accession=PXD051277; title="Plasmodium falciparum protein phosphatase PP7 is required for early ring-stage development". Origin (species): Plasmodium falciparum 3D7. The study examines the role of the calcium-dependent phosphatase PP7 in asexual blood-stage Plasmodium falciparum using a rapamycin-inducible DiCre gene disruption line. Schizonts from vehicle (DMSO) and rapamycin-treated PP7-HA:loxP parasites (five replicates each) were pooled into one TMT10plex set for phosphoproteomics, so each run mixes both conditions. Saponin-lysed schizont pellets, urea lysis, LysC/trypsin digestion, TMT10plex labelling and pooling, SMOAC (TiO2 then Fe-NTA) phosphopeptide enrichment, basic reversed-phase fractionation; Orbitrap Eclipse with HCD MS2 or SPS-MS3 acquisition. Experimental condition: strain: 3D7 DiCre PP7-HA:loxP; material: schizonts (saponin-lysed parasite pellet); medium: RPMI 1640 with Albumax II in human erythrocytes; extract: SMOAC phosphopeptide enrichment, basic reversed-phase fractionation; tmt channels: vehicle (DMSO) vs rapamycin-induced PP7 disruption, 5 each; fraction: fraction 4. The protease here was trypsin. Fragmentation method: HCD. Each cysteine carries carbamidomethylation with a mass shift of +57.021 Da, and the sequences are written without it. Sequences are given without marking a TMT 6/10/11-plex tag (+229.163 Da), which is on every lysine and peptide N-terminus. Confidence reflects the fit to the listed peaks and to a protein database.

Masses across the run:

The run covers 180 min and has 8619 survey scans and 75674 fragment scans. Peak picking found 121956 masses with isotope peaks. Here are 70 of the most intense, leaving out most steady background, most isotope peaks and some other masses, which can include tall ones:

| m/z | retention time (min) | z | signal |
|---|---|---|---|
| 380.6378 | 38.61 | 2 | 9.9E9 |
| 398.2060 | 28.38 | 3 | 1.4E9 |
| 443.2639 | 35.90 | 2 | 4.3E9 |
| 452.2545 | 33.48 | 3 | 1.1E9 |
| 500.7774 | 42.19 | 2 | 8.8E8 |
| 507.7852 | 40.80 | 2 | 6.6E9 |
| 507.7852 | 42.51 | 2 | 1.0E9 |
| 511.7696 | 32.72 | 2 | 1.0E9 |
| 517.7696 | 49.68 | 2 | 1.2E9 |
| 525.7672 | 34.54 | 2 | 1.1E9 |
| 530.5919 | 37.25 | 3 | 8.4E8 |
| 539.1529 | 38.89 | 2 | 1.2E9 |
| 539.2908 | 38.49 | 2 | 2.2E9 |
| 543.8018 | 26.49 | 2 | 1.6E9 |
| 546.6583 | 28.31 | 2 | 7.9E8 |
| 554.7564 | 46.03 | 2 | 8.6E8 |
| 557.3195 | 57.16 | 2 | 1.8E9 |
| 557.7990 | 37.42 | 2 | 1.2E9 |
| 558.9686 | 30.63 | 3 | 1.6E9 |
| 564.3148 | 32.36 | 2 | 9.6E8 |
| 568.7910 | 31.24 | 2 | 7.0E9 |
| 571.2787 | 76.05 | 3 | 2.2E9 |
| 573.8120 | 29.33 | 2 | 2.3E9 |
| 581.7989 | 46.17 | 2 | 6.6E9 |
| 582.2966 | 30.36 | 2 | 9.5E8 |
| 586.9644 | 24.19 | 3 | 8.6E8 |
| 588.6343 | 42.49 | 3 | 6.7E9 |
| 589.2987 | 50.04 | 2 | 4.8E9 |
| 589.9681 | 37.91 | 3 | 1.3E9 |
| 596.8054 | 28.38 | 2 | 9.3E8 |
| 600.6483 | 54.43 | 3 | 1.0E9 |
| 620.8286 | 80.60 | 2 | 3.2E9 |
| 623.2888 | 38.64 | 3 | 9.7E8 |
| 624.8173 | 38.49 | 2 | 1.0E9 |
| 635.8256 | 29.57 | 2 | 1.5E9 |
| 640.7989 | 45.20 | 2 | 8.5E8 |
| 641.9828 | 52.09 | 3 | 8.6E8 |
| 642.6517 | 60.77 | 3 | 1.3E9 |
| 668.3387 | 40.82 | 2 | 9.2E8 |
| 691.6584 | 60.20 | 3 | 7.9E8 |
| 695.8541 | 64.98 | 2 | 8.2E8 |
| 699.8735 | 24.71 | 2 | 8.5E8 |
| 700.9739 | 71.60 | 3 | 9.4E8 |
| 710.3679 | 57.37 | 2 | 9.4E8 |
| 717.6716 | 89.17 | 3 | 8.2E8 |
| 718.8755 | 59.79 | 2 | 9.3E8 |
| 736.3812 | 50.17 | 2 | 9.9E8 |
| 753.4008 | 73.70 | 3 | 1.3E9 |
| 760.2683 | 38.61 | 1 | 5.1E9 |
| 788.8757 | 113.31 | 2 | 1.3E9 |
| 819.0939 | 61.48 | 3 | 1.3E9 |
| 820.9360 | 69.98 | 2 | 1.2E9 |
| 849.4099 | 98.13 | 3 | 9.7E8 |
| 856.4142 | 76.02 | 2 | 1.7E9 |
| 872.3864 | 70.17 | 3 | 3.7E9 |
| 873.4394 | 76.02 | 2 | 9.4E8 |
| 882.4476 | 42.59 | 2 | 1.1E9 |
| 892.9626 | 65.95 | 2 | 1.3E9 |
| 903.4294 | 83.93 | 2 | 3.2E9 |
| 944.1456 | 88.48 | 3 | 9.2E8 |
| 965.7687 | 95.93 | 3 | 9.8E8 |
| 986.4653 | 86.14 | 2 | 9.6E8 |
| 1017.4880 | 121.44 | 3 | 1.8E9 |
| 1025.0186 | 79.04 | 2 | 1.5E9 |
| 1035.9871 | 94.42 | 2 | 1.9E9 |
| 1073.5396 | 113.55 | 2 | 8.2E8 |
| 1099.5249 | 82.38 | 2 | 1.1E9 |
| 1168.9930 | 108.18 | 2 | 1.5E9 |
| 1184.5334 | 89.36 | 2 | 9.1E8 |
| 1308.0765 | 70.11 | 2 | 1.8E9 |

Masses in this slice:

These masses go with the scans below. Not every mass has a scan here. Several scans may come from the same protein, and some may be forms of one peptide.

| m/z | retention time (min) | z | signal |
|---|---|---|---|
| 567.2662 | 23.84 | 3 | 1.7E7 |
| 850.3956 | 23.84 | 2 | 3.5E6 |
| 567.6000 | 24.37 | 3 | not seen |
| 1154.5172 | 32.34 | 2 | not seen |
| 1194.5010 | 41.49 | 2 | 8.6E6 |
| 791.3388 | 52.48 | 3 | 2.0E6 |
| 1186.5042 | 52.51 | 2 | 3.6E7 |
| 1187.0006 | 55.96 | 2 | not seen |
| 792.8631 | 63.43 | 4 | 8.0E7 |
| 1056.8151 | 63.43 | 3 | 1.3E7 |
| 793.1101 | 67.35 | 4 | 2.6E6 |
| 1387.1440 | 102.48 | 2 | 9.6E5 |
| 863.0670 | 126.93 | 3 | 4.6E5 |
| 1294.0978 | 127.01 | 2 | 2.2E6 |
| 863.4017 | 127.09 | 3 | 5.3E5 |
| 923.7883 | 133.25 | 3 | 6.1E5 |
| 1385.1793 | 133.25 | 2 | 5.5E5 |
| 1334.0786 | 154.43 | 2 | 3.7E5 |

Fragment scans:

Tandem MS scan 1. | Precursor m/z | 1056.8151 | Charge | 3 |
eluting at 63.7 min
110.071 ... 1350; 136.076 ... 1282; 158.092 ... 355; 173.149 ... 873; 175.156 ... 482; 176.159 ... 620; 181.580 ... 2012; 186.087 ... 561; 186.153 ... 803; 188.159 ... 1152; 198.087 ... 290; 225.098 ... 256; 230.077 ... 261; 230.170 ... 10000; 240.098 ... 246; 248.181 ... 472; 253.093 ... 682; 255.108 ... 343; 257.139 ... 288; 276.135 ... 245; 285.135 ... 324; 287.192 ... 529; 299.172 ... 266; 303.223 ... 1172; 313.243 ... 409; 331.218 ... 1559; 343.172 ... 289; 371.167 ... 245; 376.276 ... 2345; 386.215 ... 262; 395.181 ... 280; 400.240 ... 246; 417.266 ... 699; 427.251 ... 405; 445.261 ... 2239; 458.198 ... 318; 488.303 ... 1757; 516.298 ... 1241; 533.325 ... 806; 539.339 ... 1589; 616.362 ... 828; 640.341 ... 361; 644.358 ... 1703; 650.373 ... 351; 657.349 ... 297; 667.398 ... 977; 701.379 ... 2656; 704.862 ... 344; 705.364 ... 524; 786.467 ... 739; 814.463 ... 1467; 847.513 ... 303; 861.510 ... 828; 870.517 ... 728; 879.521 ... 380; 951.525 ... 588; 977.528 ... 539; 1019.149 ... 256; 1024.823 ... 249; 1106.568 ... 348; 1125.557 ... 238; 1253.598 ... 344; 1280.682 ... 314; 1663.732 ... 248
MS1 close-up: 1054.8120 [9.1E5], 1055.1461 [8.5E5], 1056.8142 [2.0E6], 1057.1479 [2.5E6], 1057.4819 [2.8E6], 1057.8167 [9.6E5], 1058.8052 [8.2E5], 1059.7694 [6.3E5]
Explained peaks: 376.276 (y1 +K); 539.339 (y2 +Y); 667.398 (y3 +Q); 951.525 (y5 +HF); 640.341 (y8++ +GRD); 704.862 (y9++ +E); 331.218 (b1 +T); 445.261 (b2 +N); 516.298 (b3 +A); 644.358 (b4 +Q); 701.379 (b5 +G); 814.463 (b6 +I); 977.528 (b7 +Y); 1106.568 (b8 +E); 650.373 (y3-NH3); 427.251 (b2-H2O); 303.223 (a1); 417.266 (a2); 488.303 (a3); 616.362 (a4); 786.467 (a6); 158.092 (NA-CO internal); 186.087 (NA internal); 225.098 (DH-CO internal); 230.077 (ND internal); 253.093 (DH internal); 257.139 (HF-CO internal); 276.135 (FQ internal); 285.135 (HF internal); 299.172 (QGI internal); 343.172 (EGR internal); 371.167 (NAQG internal); 458.198 (DEGR internal); 110.071 (Imm-H); 136.076 (Imm-Y); 230.170 (intact tag); 705.364 (y9++ M+1)
Best match: TNAQGIYEES(ph)ENDEGRDHFQYK - 0.98
From: Eukaryotic translation initiation factor 2-alpha kinase PK4 (PK4, C6KTB8)

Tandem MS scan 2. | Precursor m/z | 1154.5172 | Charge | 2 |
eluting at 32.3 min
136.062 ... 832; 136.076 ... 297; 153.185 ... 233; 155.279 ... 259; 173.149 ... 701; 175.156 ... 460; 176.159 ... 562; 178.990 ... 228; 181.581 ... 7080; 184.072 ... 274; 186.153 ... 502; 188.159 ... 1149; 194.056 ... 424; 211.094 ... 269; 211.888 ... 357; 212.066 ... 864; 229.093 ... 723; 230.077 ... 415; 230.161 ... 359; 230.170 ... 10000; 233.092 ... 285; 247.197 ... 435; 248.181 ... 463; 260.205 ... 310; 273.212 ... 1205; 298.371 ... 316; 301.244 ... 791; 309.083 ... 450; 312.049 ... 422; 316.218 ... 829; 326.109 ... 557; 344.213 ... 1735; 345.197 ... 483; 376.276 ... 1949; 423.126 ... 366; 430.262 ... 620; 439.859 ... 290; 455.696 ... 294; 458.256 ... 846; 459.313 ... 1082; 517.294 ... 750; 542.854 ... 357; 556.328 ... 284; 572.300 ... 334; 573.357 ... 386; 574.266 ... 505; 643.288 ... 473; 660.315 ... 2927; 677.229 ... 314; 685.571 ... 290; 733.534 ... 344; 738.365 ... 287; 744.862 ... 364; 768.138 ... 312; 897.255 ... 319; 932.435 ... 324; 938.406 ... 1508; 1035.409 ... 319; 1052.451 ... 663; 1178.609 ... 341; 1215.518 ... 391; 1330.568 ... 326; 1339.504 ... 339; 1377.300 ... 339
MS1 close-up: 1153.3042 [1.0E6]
Explained peaks: 376.276 (y1 +K); 344.213 (b1 +N); 458.256 (b2 +N); 660.315 (b4 +SD); 938.406 (b6 +YD); 1052.451 (b7 +N); 1215.518 (b8 +Y); 459.313 (y2-CH4SO); 573.357 (y3-CH4SO); 643.288 (b4-NH3); 316.218 (a1); 430.262 (a2); 517.294 (a3); 136.076 (Imm-Y); 230.170 (intact tag)
Best match: NNSDYDNYNNNNNM(ox)K - 0.90
From: Eukaryotic translation initiation factor 2-alpha kinase PK4 (PK4, C6KTB8)

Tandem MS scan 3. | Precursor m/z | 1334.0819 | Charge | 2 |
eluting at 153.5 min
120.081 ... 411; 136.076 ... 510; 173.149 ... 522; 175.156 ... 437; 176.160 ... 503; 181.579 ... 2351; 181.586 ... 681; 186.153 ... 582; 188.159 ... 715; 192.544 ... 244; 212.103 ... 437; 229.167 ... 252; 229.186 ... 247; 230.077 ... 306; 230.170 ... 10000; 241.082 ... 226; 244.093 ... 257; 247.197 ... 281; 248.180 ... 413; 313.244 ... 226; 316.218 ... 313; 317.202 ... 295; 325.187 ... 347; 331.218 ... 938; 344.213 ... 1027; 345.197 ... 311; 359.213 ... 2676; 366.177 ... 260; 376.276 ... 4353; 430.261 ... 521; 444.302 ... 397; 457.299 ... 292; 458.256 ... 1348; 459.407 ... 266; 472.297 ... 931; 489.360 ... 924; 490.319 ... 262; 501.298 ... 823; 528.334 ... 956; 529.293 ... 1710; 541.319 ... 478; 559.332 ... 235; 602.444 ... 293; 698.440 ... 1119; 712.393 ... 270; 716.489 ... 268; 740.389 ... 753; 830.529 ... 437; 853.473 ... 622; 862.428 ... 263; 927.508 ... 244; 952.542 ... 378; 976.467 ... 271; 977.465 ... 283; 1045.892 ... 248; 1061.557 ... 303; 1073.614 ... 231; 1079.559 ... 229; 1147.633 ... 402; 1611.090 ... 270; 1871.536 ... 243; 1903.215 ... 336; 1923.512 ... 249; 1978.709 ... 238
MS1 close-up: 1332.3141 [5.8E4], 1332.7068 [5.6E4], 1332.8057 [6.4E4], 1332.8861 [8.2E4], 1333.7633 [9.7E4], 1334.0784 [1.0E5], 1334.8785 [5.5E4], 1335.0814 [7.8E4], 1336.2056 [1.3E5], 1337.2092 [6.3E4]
Explained peaks: 376.276 (y1 +K); 344.213 (b1 +N); 458.256 (b2 +N); 529.293 (b3 +A); 740.389 (b5 +PN); 853.473 (b6 +L); 952.542 (b7 +V); 316.218 (a1); 430.261 (a2); 501.298 (a3); 712.393 (a5); 325.187 (PNL internal); 120.081 (Imm-F); 136.076 (Imm-Y); 230.170 (intact tag)
Best match: NNAPNLVFY(ph)S(ph)DNDGLTS(ph)K - 0.40 / NNAPNLVFYS(ph)DNDGLT(ph)S(ph)K - 0.20 / NNAPNLVFY(ph)SDNDGLT(ph)S(ph)K - 0.10 / NNAPNLVFY(ph)S(ph)DNDGLT(ph)SK - 0.05
From: Eukaryotic translation initiation factor 2-alpha kinase PK4 (PK4, C6KTB8), if the peptide is right

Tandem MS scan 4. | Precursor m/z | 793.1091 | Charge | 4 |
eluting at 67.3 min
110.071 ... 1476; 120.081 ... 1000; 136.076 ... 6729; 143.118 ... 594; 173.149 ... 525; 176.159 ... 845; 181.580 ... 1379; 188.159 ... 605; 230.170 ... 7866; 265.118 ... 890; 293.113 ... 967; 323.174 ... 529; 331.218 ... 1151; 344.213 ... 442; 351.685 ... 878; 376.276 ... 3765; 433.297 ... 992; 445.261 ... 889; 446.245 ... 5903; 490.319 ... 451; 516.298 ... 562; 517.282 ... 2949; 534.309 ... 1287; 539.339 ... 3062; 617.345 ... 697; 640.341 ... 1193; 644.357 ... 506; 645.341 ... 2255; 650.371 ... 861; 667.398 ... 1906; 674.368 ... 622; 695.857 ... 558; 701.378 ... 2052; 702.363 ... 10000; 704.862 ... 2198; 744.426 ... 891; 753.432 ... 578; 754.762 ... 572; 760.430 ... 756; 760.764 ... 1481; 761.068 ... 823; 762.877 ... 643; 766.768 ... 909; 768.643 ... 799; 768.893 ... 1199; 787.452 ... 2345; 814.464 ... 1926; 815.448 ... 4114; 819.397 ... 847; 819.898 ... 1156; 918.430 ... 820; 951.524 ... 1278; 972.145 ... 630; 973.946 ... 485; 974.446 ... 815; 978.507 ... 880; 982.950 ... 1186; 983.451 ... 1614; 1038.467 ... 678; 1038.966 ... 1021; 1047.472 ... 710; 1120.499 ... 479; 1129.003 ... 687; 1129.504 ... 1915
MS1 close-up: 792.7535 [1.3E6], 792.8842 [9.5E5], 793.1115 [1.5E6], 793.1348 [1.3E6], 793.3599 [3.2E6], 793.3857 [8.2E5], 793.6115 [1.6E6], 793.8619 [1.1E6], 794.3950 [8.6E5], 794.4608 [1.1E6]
Against scan 1, the neutral mass is about 0.98 Da heavier. Recurring here: that scan's b1, y1, y2, y3, y5, y8++ and y9++. Shifted by that mass: scan 1's b2 to 446.245, b3 to 517.282, b4 to 645.341, b5 to 702.363, b6 to 815.448.
Explained peaks: 376.276 (y1 +K); 539.339 (y2 +Y); 667.398 (y3 +Q); 814.464 (y4 +F); 951.524 (y5 +H); 640.341 (y8++ +GRD); 704.862 (y9++ +E); 819.397 (y11++ +ND); 331.218 (b1 +T); 446.245 (b2 +N(deam)); 517.282 (b3 +A); 645.341 (b4 +Q); 702.363 (b5 +G); 815.448 (b6 +I); 650.371 (y3-NH3); 695.857 (y9-H2O++); 918.430 (y13-H2O++); 982.950 (y14-H2O++); 983.451 (y14-NH3++); 1047.472 (y15-H2O++); 617.345 (a4); 674.368 (a5); 787.452 (a6); 110.071 (Imm-H); 120.081 (Imm-F); 136.076 (Imm-Y); 230.170 (intact tag); 819.898 (y11++ M+1)
Best match: TN(deam)AQGIY(ph)EESENDEGRDHFQYK - 0.85
From: Eukaryotic translation initiation factor 2-alpha kinase PK4 (PK4, C6KTB8)

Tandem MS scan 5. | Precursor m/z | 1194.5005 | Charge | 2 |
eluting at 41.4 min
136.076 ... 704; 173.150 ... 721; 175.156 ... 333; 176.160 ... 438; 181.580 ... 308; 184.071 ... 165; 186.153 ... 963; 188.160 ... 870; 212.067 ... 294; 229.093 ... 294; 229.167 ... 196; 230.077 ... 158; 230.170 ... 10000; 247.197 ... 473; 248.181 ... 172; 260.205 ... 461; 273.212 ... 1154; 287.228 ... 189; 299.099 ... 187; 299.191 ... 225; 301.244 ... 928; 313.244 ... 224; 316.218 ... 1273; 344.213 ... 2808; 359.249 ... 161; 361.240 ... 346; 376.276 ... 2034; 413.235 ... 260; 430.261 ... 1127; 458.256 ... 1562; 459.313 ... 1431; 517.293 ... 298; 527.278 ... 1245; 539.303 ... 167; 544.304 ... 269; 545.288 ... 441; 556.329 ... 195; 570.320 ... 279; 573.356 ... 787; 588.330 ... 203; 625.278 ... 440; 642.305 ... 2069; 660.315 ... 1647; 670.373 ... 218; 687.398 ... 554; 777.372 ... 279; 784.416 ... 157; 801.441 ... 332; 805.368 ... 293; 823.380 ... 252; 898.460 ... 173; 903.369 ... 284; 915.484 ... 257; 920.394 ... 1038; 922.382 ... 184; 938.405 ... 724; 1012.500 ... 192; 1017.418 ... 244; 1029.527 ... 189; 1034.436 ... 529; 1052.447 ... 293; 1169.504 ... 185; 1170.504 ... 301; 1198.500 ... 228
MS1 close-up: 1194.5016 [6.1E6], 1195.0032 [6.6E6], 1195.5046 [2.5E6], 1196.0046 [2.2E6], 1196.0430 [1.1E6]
Compared with scan 2, this peptide measures about 79.97 Da heavier. The peaks in common include scan 2's b1, b2, b4, b6, b7 and y1.
Explained peaks: 376.276 (y1 +K); 344.213 (b1 +N); 458.256 (b2 +N); 545.288 (b3 +S); 660.315 (b4 +D); 823.380 (b5 +Y); 938.405 (b6 +D); 1052.447 (b7 +N); 359.249 (y1-NH3); 459.313 (y2-CH4SO); 573.356 (y3-CH4SO); 687.398 (y4-CH4SO); 801.441 (y5-CH4SO); 915.484 (y6-CH4SO); 1029.527 (y7-CH4SO); 527.278 (b3-H2O); 642.305 (b4-H2O); 805.368 (b5-H2O); 920.394 (b6-H2O); 1034.436 (b7-H2O); 316.218 (a1); 430.261 (a2); 517.293 (a3); 229.093 (NN internal); 230.077 (DN internal); 136.076 (Imm-Y); 230.170 (intact tag)
Best match: NNSDYDNY(ph)NNNNNM(ox)K - 0.99
From: Eukaryotic translation initiation factor 2-alpha kinase PK4 (PK4, C6KTB8)

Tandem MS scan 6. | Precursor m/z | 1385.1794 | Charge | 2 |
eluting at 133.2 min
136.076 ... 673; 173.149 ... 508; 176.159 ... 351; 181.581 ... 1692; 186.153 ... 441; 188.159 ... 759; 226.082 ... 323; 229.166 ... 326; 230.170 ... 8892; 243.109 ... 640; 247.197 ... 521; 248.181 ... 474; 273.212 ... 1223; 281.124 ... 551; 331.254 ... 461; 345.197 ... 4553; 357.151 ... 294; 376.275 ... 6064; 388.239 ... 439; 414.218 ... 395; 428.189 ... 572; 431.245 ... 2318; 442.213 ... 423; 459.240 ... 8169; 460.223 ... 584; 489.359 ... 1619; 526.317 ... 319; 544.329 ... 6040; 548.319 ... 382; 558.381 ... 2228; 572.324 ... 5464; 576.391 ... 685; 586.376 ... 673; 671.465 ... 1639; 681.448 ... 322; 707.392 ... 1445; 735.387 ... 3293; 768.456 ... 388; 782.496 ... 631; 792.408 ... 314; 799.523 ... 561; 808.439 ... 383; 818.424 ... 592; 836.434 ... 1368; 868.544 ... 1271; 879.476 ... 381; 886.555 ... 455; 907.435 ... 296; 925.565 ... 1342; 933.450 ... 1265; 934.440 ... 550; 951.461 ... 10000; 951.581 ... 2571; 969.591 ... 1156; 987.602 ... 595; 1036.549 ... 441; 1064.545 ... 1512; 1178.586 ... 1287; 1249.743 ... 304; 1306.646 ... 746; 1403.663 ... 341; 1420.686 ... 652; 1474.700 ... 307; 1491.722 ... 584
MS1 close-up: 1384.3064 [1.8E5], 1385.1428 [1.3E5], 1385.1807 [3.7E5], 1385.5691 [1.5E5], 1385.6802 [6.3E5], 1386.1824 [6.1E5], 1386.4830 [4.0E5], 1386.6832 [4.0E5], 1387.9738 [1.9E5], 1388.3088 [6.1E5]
Explained peaks: 376.275 (y1 +K); 489.359 (y2 +I); 345.197 (b1 +D); 459.240 (b2 +N); 572.324 (b3 +I); 735.387 (b4 +Y); 836.434 (b5 +T); 951.461 (b6 +D); 1064.545 (b7 +I); 1178.586 (b8 +N); 1306.646 (b9 +Q); 1420.686 (b10 +N); 1491.722 (b11 +A); 558.381 (y3-H3PO4); 671.465 (y4-H3PO4); 799.523 (y5-H3PO4); 886.555 (y6-H3PO4); 442.213 (b2-NH3); 818.424 (b5-H2O); 933.450 (b6-H2O); 934.440 (b6-NH3); 1403.663 (b10-NH3); 1474.700 (b11-NH3); 431.245 (a2); 544.329 (a3); 707.392 (a4); 808.439 (a5); 1036.549 (a7); 243.109 (NQ internal); 357.151 (NQN internal); 428.189 (NQNA internal); 136.076 (Imm-Y); 230.170 (intact tag)
Best match: DNIYTDINQNAIT(ph)SQIS(ph)IK - 0.95
From: Eukaryotic translation initiation factor 2-alpha kinase PK4 (PK4, C6KTB8)

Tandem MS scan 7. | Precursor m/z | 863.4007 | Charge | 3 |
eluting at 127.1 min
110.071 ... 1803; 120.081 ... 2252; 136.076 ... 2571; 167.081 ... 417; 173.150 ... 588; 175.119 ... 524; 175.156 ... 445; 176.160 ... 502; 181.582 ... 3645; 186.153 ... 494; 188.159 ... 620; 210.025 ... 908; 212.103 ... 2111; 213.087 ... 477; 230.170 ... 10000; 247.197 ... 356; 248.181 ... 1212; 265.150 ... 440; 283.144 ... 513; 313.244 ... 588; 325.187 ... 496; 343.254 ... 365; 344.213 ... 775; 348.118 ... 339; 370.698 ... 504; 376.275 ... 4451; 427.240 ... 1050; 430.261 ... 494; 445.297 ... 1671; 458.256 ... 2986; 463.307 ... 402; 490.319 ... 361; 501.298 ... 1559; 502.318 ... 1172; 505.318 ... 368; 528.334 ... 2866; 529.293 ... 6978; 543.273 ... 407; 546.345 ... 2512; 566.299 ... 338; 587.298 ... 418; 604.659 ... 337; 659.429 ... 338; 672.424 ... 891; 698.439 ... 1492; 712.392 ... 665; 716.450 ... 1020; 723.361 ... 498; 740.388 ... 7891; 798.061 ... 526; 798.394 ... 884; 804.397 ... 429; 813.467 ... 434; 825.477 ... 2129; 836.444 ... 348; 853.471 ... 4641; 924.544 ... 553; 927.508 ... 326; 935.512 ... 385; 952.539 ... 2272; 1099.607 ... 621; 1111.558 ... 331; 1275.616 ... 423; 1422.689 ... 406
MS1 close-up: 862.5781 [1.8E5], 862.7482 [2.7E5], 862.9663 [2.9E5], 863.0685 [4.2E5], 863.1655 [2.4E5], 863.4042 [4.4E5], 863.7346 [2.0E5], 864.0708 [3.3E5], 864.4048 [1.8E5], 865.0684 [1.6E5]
Explained peaks: 376.275 (y1 +K); 543.273 (y2 +S(ph)); 344.213 (b1 +N); 458.256 (b2 +N); 529.293 (b3 +A); 740.388 (b5 +PN); 853.471 (b6 +L); 952.539 (b7 +V); 1099.607 (b8 +F); 445.297 (y2-H3PO4); 546.345 (y3-H3PO4); 659.429 (y4-H3PO4); 716.450 (y5-H3PO4); 723.361 (b5-NH3); 836.444 (b6-NH3); 935.512 (b7-NH3); 430.261 (a2); 501.298 (a3); 712.392 (a5); 825.477 (a6); 924.544 (a7); 212.103 (PN internal); 325.187 (PNL internal); 120.081 (Imm-F); 136.076 (Imm-Y); 230.170 (intact tag)
Best match: NNAPNLVFYS(ph)DNDGLTS(ph)K selected as M+1 - 0.55 / NNAPNLVFY(ph)SDNDGLTS(ph)K selected as M+1 - 0.40
From: Eukaryotic translation initiation factor 2-alpha kinase PK4 (PK4, C6KTB8)

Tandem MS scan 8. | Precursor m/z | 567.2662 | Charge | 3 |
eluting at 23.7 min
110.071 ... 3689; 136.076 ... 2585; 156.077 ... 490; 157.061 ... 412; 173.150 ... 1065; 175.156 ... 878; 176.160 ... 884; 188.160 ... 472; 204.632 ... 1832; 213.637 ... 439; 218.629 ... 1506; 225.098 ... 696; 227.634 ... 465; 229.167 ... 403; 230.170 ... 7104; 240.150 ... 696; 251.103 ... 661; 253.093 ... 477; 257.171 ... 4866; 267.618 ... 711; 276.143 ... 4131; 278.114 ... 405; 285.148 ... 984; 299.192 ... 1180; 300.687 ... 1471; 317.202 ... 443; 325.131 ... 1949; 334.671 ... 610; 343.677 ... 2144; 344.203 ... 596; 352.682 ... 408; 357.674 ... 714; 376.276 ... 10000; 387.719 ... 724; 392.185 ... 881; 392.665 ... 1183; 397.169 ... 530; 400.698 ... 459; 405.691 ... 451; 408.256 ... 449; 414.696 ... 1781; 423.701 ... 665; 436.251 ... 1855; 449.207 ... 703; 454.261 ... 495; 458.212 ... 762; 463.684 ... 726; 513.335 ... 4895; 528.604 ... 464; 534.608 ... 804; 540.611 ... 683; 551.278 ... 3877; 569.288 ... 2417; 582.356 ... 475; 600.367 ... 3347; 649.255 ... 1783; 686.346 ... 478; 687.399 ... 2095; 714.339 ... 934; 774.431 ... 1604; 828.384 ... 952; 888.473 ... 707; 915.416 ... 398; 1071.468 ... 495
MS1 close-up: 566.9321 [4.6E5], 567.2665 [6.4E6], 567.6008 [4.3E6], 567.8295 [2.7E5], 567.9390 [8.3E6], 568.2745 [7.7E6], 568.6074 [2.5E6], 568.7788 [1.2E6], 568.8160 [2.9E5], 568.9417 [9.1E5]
Explained peaks: 376.276 (y1 +K); 513.335 (y2 +H); 257.171 (y2++); 600.367 (y3 +S); 300.687 (y3++); 687.399 (y4 +S); 344.203 (y4++); 774.431 (y5 +S); 387.719 (y5++); 888.473 (y6 +N); 397.169 (b1 +S(ph)); 267.618 (b2++ +H); 649.255 (b3 +D); 325.131 (b3++); 463.684 (b5++ +YN); 582.356 (y3-H2O); 436.251 (b2-H3PO4); 218.629 (b2-H3PO4++); 551.278 (b3-H3PO4); 276.143 (b3-H3PO4++); 714.339 (b4-H3PO4); 357.674 (b4-H3PO4++); 828.384 (b5-H3PO4); 414.696 (b5-H3PO4++); 915.416 (b6-H3PO4); 458.212 (b6-H3PO4++); 534.608 (p-H3PO4+++); 225.098 (SH internal); 253.093 (HD internal); 278.114 (YN internal); 110.071 (Imm-H); 136.076 (Imm-Y); 230.170 (intact tag)
Best match: S(ph)HDYNSSSHK - 0.99
From: Eukaryotic translation initiation factor 2-alpha kinase PK4 (PK4, C6KTB8)

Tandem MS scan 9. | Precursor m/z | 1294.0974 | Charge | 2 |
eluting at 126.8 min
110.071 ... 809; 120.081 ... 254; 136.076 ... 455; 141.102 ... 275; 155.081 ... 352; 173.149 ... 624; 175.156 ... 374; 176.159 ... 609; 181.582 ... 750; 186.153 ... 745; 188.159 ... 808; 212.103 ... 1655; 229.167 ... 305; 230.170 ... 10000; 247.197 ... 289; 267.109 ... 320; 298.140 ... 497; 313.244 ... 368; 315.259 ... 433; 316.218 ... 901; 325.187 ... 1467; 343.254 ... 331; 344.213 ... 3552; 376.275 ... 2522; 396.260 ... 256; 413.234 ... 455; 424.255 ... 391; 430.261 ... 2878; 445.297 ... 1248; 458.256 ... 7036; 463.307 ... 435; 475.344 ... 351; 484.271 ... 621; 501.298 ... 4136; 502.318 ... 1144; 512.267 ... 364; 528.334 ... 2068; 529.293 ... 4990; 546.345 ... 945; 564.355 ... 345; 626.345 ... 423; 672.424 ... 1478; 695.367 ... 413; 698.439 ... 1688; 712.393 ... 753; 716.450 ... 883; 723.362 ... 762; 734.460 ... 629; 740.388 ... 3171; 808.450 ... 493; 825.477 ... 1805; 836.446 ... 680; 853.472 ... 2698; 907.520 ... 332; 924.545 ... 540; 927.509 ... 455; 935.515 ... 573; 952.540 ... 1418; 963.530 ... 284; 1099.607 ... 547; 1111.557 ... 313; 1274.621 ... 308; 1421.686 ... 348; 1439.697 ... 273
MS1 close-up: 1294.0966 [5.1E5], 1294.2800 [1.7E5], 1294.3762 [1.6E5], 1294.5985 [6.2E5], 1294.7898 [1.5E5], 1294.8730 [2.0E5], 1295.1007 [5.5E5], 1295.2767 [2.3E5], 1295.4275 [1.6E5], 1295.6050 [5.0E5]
Explained peaks: 376.275 (y1 +K); 463.307 (y2 +S); 564.355 (y3 +T); 734.460 (y5 +GL); 963.530 (y7 +ND); 344.213 (b1 +N); 458.256 (b2 +N); 529.293 (b3 +A); 626.345 (b4 +P); 740.388 (b5 +N); 853.472 (b6 +L); 952.540 (b7 +V); 1099.607 (b8 +F); 445.297 (y2-H2O); 546.345 (y3-H2O); 716.450 (y5-H2O); 512.267 (b3-NH3); 723.362 (b5-NH3); 836.446 (b6-NH3); 935.515 (b7-NH3); 316.218 (a1); 430.261 (a2); 501.298 (a3); 712.393 (a5); 825.477 (a6); 924.545 (a7); 212.103 (PN internal); 325.187 (PNL internal); 424.255 (PNLV internal); 120.081 (Imm-F); 136.076 (Imm-Y); 230.170 (intact tag)
Best match: NNAPNLVFY(ph)S(ph)DNDGLTSK - 0.98
From: Eukaryotic translation initiation factor 2-alpha kinase PK4 (PK4, C6KTB8)

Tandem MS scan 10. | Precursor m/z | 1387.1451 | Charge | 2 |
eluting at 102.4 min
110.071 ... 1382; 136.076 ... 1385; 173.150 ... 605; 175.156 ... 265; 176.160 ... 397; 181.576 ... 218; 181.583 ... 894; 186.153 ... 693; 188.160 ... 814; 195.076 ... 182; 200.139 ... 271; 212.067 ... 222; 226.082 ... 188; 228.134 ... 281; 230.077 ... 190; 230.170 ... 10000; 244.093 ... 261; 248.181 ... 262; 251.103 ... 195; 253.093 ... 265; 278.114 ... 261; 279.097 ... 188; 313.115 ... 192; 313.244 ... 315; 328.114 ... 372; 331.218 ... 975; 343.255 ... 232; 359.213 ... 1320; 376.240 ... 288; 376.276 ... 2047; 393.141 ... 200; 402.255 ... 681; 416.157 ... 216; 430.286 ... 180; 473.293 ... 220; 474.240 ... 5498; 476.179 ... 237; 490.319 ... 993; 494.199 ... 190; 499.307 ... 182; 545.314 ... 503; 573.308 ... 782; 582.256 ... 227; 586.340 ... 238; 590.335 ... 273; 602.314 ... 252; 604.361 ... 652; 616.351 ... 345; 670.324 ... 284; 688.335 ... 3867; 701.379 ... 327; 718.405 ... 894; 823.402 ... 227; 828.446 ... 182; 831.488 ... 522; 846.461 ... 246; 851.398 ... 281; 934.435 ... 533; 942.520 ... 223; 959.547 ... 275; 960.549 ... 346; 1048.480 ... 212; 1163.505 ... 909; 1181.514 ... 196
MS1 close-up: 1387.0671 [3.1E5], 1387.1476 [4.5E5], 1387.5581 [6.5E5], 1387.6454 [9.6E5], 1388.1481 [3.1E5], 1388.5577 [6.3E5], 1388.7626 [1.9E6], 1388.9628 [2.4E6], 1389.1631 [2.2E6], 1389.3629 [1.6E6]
Explained peaks: 376.276 (y1 +K); 490.319 (y2 +N); 604.361 (y3 +N); 718.405 (y4 +N); 831.488 (y5 +L); 959.547 (y6 +Q); 359.213 (b1 +E); 474.240 (b2 +D); 573.308 (b3 +V); 688.335 (b4 +D); 851.398 (b5 +Y); 1181.514 (b8 +TND); 473.293 (y2-NH3); 701.379 (y4-NH3); 942.520 (y6-NH3); 670.324 (b4-H2O); 934.435 (b6-H2O); 1048.480 (b7-H2O); 1163.505 (b8-H2O); 331.218 (a1); 545.314 (a3); 823.402 (a5); 200.139 (NI-CO internal); 228.134 (NI internal); 230.077 (ND internal); 251.103 (DY-CO internal); 278.114 (YN internal); 279.097 (DY internal); 136.076 (Imm-Y); 230.170 (intact tag)
Best match: EDVDYTNDY(ph)YNIQLNNNK - 0.45 / EDVDYTNDYY(ph)NIQLNNNK - 0.30 / EDVDYT(ph)NDYYNIQLNNNK - 0.25
From: Eukaryotic translation initiation factor 2-alpha kinase PK4 (PK4, C6KTB8)

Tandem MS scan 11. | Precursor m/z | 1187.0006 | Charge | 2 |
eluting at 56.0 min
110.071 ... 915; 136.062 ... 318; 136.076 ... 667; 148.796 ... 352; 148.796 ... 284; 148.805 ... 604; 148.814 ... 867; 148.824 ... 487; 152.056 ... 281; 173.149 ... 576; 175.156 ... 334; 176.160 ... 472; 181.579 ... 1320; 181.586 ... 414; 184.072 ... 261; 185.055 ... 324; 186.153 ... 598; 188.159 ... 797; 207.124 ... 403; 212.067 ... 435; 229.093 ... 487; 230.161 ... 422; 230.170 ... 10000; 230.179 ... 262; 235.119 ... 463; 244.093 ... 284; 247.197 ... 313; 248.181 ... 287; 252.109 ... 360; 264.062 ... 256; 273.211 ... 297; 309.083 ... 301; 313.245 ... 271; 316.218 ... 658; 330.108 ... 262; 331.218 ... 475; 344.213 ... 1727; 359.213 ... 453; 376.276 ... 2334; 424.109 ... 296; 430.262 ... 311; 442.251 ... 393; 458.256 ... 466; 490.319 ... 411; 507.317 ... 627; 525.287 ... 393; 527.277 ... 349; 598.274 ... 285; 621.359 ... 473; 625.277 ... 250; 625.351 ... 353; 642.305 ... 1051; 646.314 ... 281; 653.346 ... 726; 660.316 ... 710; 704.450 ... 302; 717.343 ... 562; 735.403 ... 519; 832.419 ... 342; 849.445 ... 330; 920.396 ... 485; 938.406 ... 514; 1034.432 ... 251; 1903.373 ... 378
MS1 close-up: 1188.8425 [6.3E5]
Explained peaks: 376.276 (y1 +K); 507.317 (y2 +M); 621.359 (y3 +N); 735.403 (y4 +N); 849.445 (y5 +N); 344.213 (b1 +N); 458.256 (b2 +N); 660.316 (b4 +SD); 938.406 (b6 +YD); 832.419 (y5-NH3); 527.277 (b3-H2O); 642.305 (b4-H2O); 920.396 (b6-H2O); 1034.432 (b7-H2O); 316.218 (a1); 430.262 (a2); 136.076 (Imm-Y); 230.170 (intact tag)
Best match: NNSDYDNY(ph)NNNNNMK selected as M+1 - 0.55 / NNSDYDNY(ph)NN(deam)NNNMK - 0.20 / NNSDYDNY(ph)N(deam)NNNNMK - 0.10 / NNSDYDN(deam)Y(ph)NNNNNMK - 0.05
From: Eukaryotic translation initiation factor 2-alpha kinase PK4 (PK4, C6KTB8)

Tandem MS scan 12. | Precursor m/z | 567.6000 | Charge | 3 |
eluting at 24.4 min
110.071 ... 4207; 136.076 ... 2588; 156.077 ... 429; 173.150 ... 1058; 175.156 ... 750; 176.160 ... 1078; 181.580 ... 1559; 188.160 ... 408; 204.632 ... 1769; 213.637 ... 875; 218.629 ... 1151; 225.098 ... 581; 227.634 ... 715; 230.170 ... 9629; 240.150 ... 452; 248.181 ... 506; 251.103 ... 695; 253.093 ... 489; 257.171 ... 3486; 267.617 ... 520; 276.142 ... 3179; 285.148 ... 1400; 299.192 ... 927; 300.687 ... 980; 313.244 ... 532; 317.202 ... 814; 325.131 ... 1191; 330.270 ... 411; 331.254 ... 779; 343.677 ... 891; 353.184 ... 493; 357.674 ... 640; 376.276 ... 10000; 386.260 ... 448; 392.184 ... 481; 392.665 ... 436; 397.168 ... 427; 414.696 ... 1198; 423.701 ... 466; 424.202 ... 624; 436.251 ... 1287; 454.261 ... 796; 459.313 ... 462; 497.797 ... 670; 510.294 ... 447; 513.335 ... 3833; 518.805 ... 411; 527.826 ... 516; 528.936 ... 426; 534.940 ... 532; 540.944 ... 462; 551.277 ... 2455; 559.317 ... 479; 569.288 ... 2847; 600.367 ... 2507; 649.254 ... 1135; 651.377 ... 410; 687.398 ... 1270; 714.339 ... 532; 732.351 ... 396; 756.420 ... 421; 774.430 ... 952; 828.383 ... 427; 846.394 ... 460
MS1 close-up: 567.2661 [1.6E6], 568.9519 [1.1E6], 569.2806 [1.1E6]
Explained peaks: 376.276 (y1 +K); 513.335 (y2 +H); 257.171 (y2++); 600.367 (y3 +S); 300.687 (y3++); 687.398 (y4 +S); 774.430 (y5 +S); 397.168 (b1 +S(ph)); 267.617 (b2++ +H); 649.254 (b3 +D); 325.131 (b3++); 756.420 (y5-H2O); 436.251 (b2-H3PO4); 218.629 (b2-H3PO4++); 551.277 (b3-H3PO4); 276.142 (b3-H3PO4++); 714.339 (b4-H3PO4); 357.674 (b4-H3PO4++); 828.383 (b5-H3PO4); 414.696 (b5-H3PO4++); 225.098 (SH internal); 253.093 (HD internal); 110.071 (Imm-H); 136.076 (Imm-Y); 230.170 (intact tag)
Best match: S(ph)HDYNSSSHK selected as M+1 - 0.90
From: Eukaryotic translation initiation factor 2-alpha kinase PK4 (PK4, C6KTB8)

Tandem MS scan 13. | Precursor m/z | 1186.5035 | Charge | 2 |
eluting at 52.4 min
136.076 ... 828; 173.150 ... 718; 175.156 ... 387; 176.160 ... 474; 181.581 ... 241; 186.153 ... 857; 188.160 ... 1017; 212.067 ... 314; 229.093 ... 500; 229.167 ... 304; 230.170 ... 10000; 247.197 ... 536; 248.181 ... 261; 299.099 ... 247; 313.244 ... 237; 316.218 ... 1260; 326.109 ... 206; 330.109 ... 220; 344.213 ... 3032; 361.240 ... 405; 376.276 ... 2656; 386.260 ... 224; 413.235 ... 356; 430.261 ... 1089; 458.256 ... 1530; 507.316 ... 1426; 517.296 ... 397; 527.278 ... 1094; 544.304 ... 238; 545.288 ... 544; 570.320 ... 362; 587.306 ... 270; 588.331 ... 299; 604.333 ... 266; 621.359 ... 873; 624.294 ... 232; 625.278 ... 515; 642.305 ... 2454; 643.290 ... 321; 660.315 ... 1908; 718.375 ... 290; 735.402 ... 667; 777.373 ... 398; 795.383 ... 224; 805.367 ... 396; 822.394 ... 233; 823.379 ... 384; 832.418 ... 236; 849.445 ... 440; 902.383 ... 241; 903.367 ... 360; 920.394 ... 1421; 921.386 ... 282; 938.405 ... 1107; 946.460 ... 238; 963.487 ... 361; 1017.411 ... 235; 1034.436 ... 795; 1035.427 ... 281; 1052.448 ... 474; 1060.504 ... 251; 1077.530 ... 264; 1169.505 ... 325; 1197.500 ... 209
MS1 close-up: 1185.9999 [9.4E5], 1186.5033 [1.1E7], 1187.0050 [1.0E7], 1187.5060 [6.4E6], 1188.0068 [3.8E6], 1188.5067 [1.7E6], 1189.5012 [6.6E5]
Relative to scan 5, the neutral mass is about 15.99 Da lighter. Recurring here: that scan's b1, b2, b3, b4, b5, b6, b7 and y1.
Explained peaks: 376.276 (y1 +K); 507.316 (y2 +M); 621.359 (y3 +N); 735.402 (y4 +N); 849.445 (y5 +N); 963.487 (y6 +N); 1077.530 (y7 +N); 344.213 (b1 +N); 458.256 (b2 +N); 545.288 (b3 +S); 660.315 (b4 +D); 823.379 (b5 +Y); 938.405 (b6 +D); 1052.448 (b7 +N); 604.333 (y3-NH3); 718.375 (y4-NH3); 832.418 (y5-NH3); 946.460 (y6-NH3); 1060.504 (y7-NH3); 527.278 (b3-H2O); 642.305 (b4-H2O); 643.290 (b4-NH3); 805.367 (b5-H2O); 920.394 (b6-H2O); 921.386 (b6-NH3); 1034.436 (b7-H2O); 1035.427 (b7-NH3); 316.218 (a1); 430.261 (a2); 517.296 (a3); 795.383 (a5); 229.093 (NN internal); 136.076 (Imm-Y); 230.170 (intact tag)
Best match: NNSDYDNY(ph)NNNNNMK - 0.99
From: Eukaryotic translation initiation factor 2-alpha kinase PK4 (PK4, C6KTB8)

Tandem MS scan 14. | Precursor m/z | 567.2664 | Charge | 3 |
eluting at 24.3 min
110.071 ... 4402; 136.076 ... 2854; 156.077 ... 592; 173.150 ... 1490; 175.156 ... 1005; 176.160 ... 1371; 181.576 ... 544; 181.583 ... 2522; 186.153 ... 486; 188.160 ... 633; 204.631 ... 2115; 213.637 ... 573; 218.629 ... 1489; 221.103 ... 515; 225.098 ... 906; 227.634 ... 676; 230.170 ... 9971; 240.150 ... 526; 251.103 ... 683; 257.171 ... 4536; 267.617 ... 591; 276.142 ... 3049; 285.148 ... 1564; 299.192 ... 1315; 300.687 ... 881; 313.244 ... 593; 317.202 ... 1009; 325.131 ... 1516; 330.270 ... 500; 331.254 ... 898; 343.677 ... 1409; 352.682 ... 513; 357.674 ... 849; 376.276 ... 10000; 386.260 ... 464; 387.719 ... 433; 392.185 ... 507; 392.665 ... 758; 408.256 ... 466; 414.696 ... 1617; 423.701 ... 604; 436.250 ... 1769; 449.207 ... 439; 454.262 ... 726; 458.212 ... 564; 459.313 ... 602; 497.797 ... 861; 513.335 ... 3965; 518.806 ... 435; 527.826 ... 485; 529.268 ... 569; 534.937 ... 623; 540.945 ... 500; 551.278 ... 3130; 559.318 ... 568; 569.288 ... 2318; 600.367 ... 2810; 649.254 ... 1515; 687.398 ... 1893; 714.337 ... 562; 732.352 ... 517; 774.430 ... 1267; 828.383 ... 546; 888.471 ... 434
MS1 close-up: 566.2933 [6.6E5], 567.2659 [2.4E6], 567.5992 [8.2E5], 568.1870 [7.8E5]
The same precursor as scan 8. The peaks in common include that scan's y2, y2++, y3, y3++, y4, y5, y5++ and y6.
Explained peaks: 376.276 (y1 +K); 513.335 (y2 +H); 257.171 (y2++); 600.367 (y3 +S); 300.687 (y3++); 687.398 (y4 +S); 774.430 (y5 +S); 387.719 (y5++); 888.471 (y6 +N); 267.617 (b2++ +S(ph)H); 649.254 (b3 +D); 325.131 (b3++); 436.250 (b2-H3PO4); 218.629 (b2-H3PO4++); 551.278 (b3-H3PO4); 276.142 (b3-H3PO4++); 714.337 (b4-H3PO4); 357.674 (b4-H3PO4++); 828.383 (b5-H3PO4); 414.696 (b5-H3PO4++); 458.212 (b6-H3PO4++); 225.098 (SH internal); 110.071 (Imm-H); 136.076 (Imm-Y); 230.170 (intact tag)
Best match: S(ph)HDYNSSSHK - 0.99
From: Eukaryotic translation initiation factor 2-alpha kinase PK4 (PK4, C6KTB8)

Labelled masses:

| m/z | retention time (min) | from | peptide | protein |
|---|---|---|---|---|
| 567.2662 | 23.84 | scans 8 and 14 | S(ph)HDYNSSSHK | PK4 |
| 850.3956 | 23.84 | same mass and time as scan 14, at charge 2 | S(ph)HDYNSSSHK | PK4 |
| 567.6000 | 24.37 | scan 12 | S(ph)HDYNSSSHK selected as M+1 | PK4 |
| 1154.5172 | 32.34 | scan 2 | NNSDYDNYNNNNNM(ox)K | PK4 |
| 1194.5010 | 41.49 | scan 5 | NNSDYDNY(ph)NNNNNM(ox)K | PK4 |
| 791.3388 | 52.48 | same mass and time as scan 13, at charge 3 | NNSDYDNY(ph)NNNNNMK | PK4 |
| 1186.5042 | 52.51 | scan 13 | NNSDYDNY(ph)NNNNNMK | PK4 |
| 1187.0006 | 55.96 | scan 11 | NNSDYDNY(ph)NNNNNMK selected as M+1 (uncertain) | PK4 |
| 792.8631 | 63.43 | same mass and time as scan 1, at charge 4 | TNAQGIYEES(ph)ENDEGRDHFQYK | PK4 |
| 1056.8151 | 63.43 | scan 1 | TNAQGIYEES(ph)ENDEGRDHFQYK | PK4 |
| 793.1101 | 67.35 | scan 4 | TN(deam)AQGIY(ph)EESENDEGRDHFQYK | PK4 |
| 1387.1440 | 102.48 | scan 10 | EDVDYTNDY(ph)YNIQLNNNK (site uncertain) | PK4 |
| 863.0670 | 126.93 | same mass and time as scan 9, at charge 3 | NNAPNLVFY(ph)S(ph)DNDGLTSK | PK4 |
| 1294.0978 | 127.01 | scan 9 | NNAPNLVFY(ph)S(ph)DNDGLTSK | PK4 |
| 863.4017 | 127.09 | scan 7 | NNAPNLVFYS(ph)DNDGLTS(ph)K selected as M+1 (site uncertain) | PK4 |
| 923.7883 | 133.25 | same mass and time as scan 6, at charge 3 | DNIYTDINQNAIT(ph)SQIS(ph)IK | PK4 |
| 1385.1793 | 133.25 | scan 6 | DNIYTDINQNAIT(ph)SQIS(ph)IK | PK4 |
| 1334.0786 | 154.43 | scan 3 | NNAPNLVFY(ph)S(ph)DNDGLTS(ph)K (only a guess) | PK4, if the peptide is right |

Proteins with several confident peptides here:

- Scans 1, 2, 4, 5, 6, 7, 8, 9, 10, 11, 12, 13 and 14: 6 peptides of Eukaryotic translation initiation factor 2-alpha kinase PK4 (PK4, C6KTB8). These scans cover residues 2020-2034, 2070-2087, 2309-2326, 2354-2363, 2386-2407 and 2878-2896 of its 3072 residues. Scan 3 may belong here too.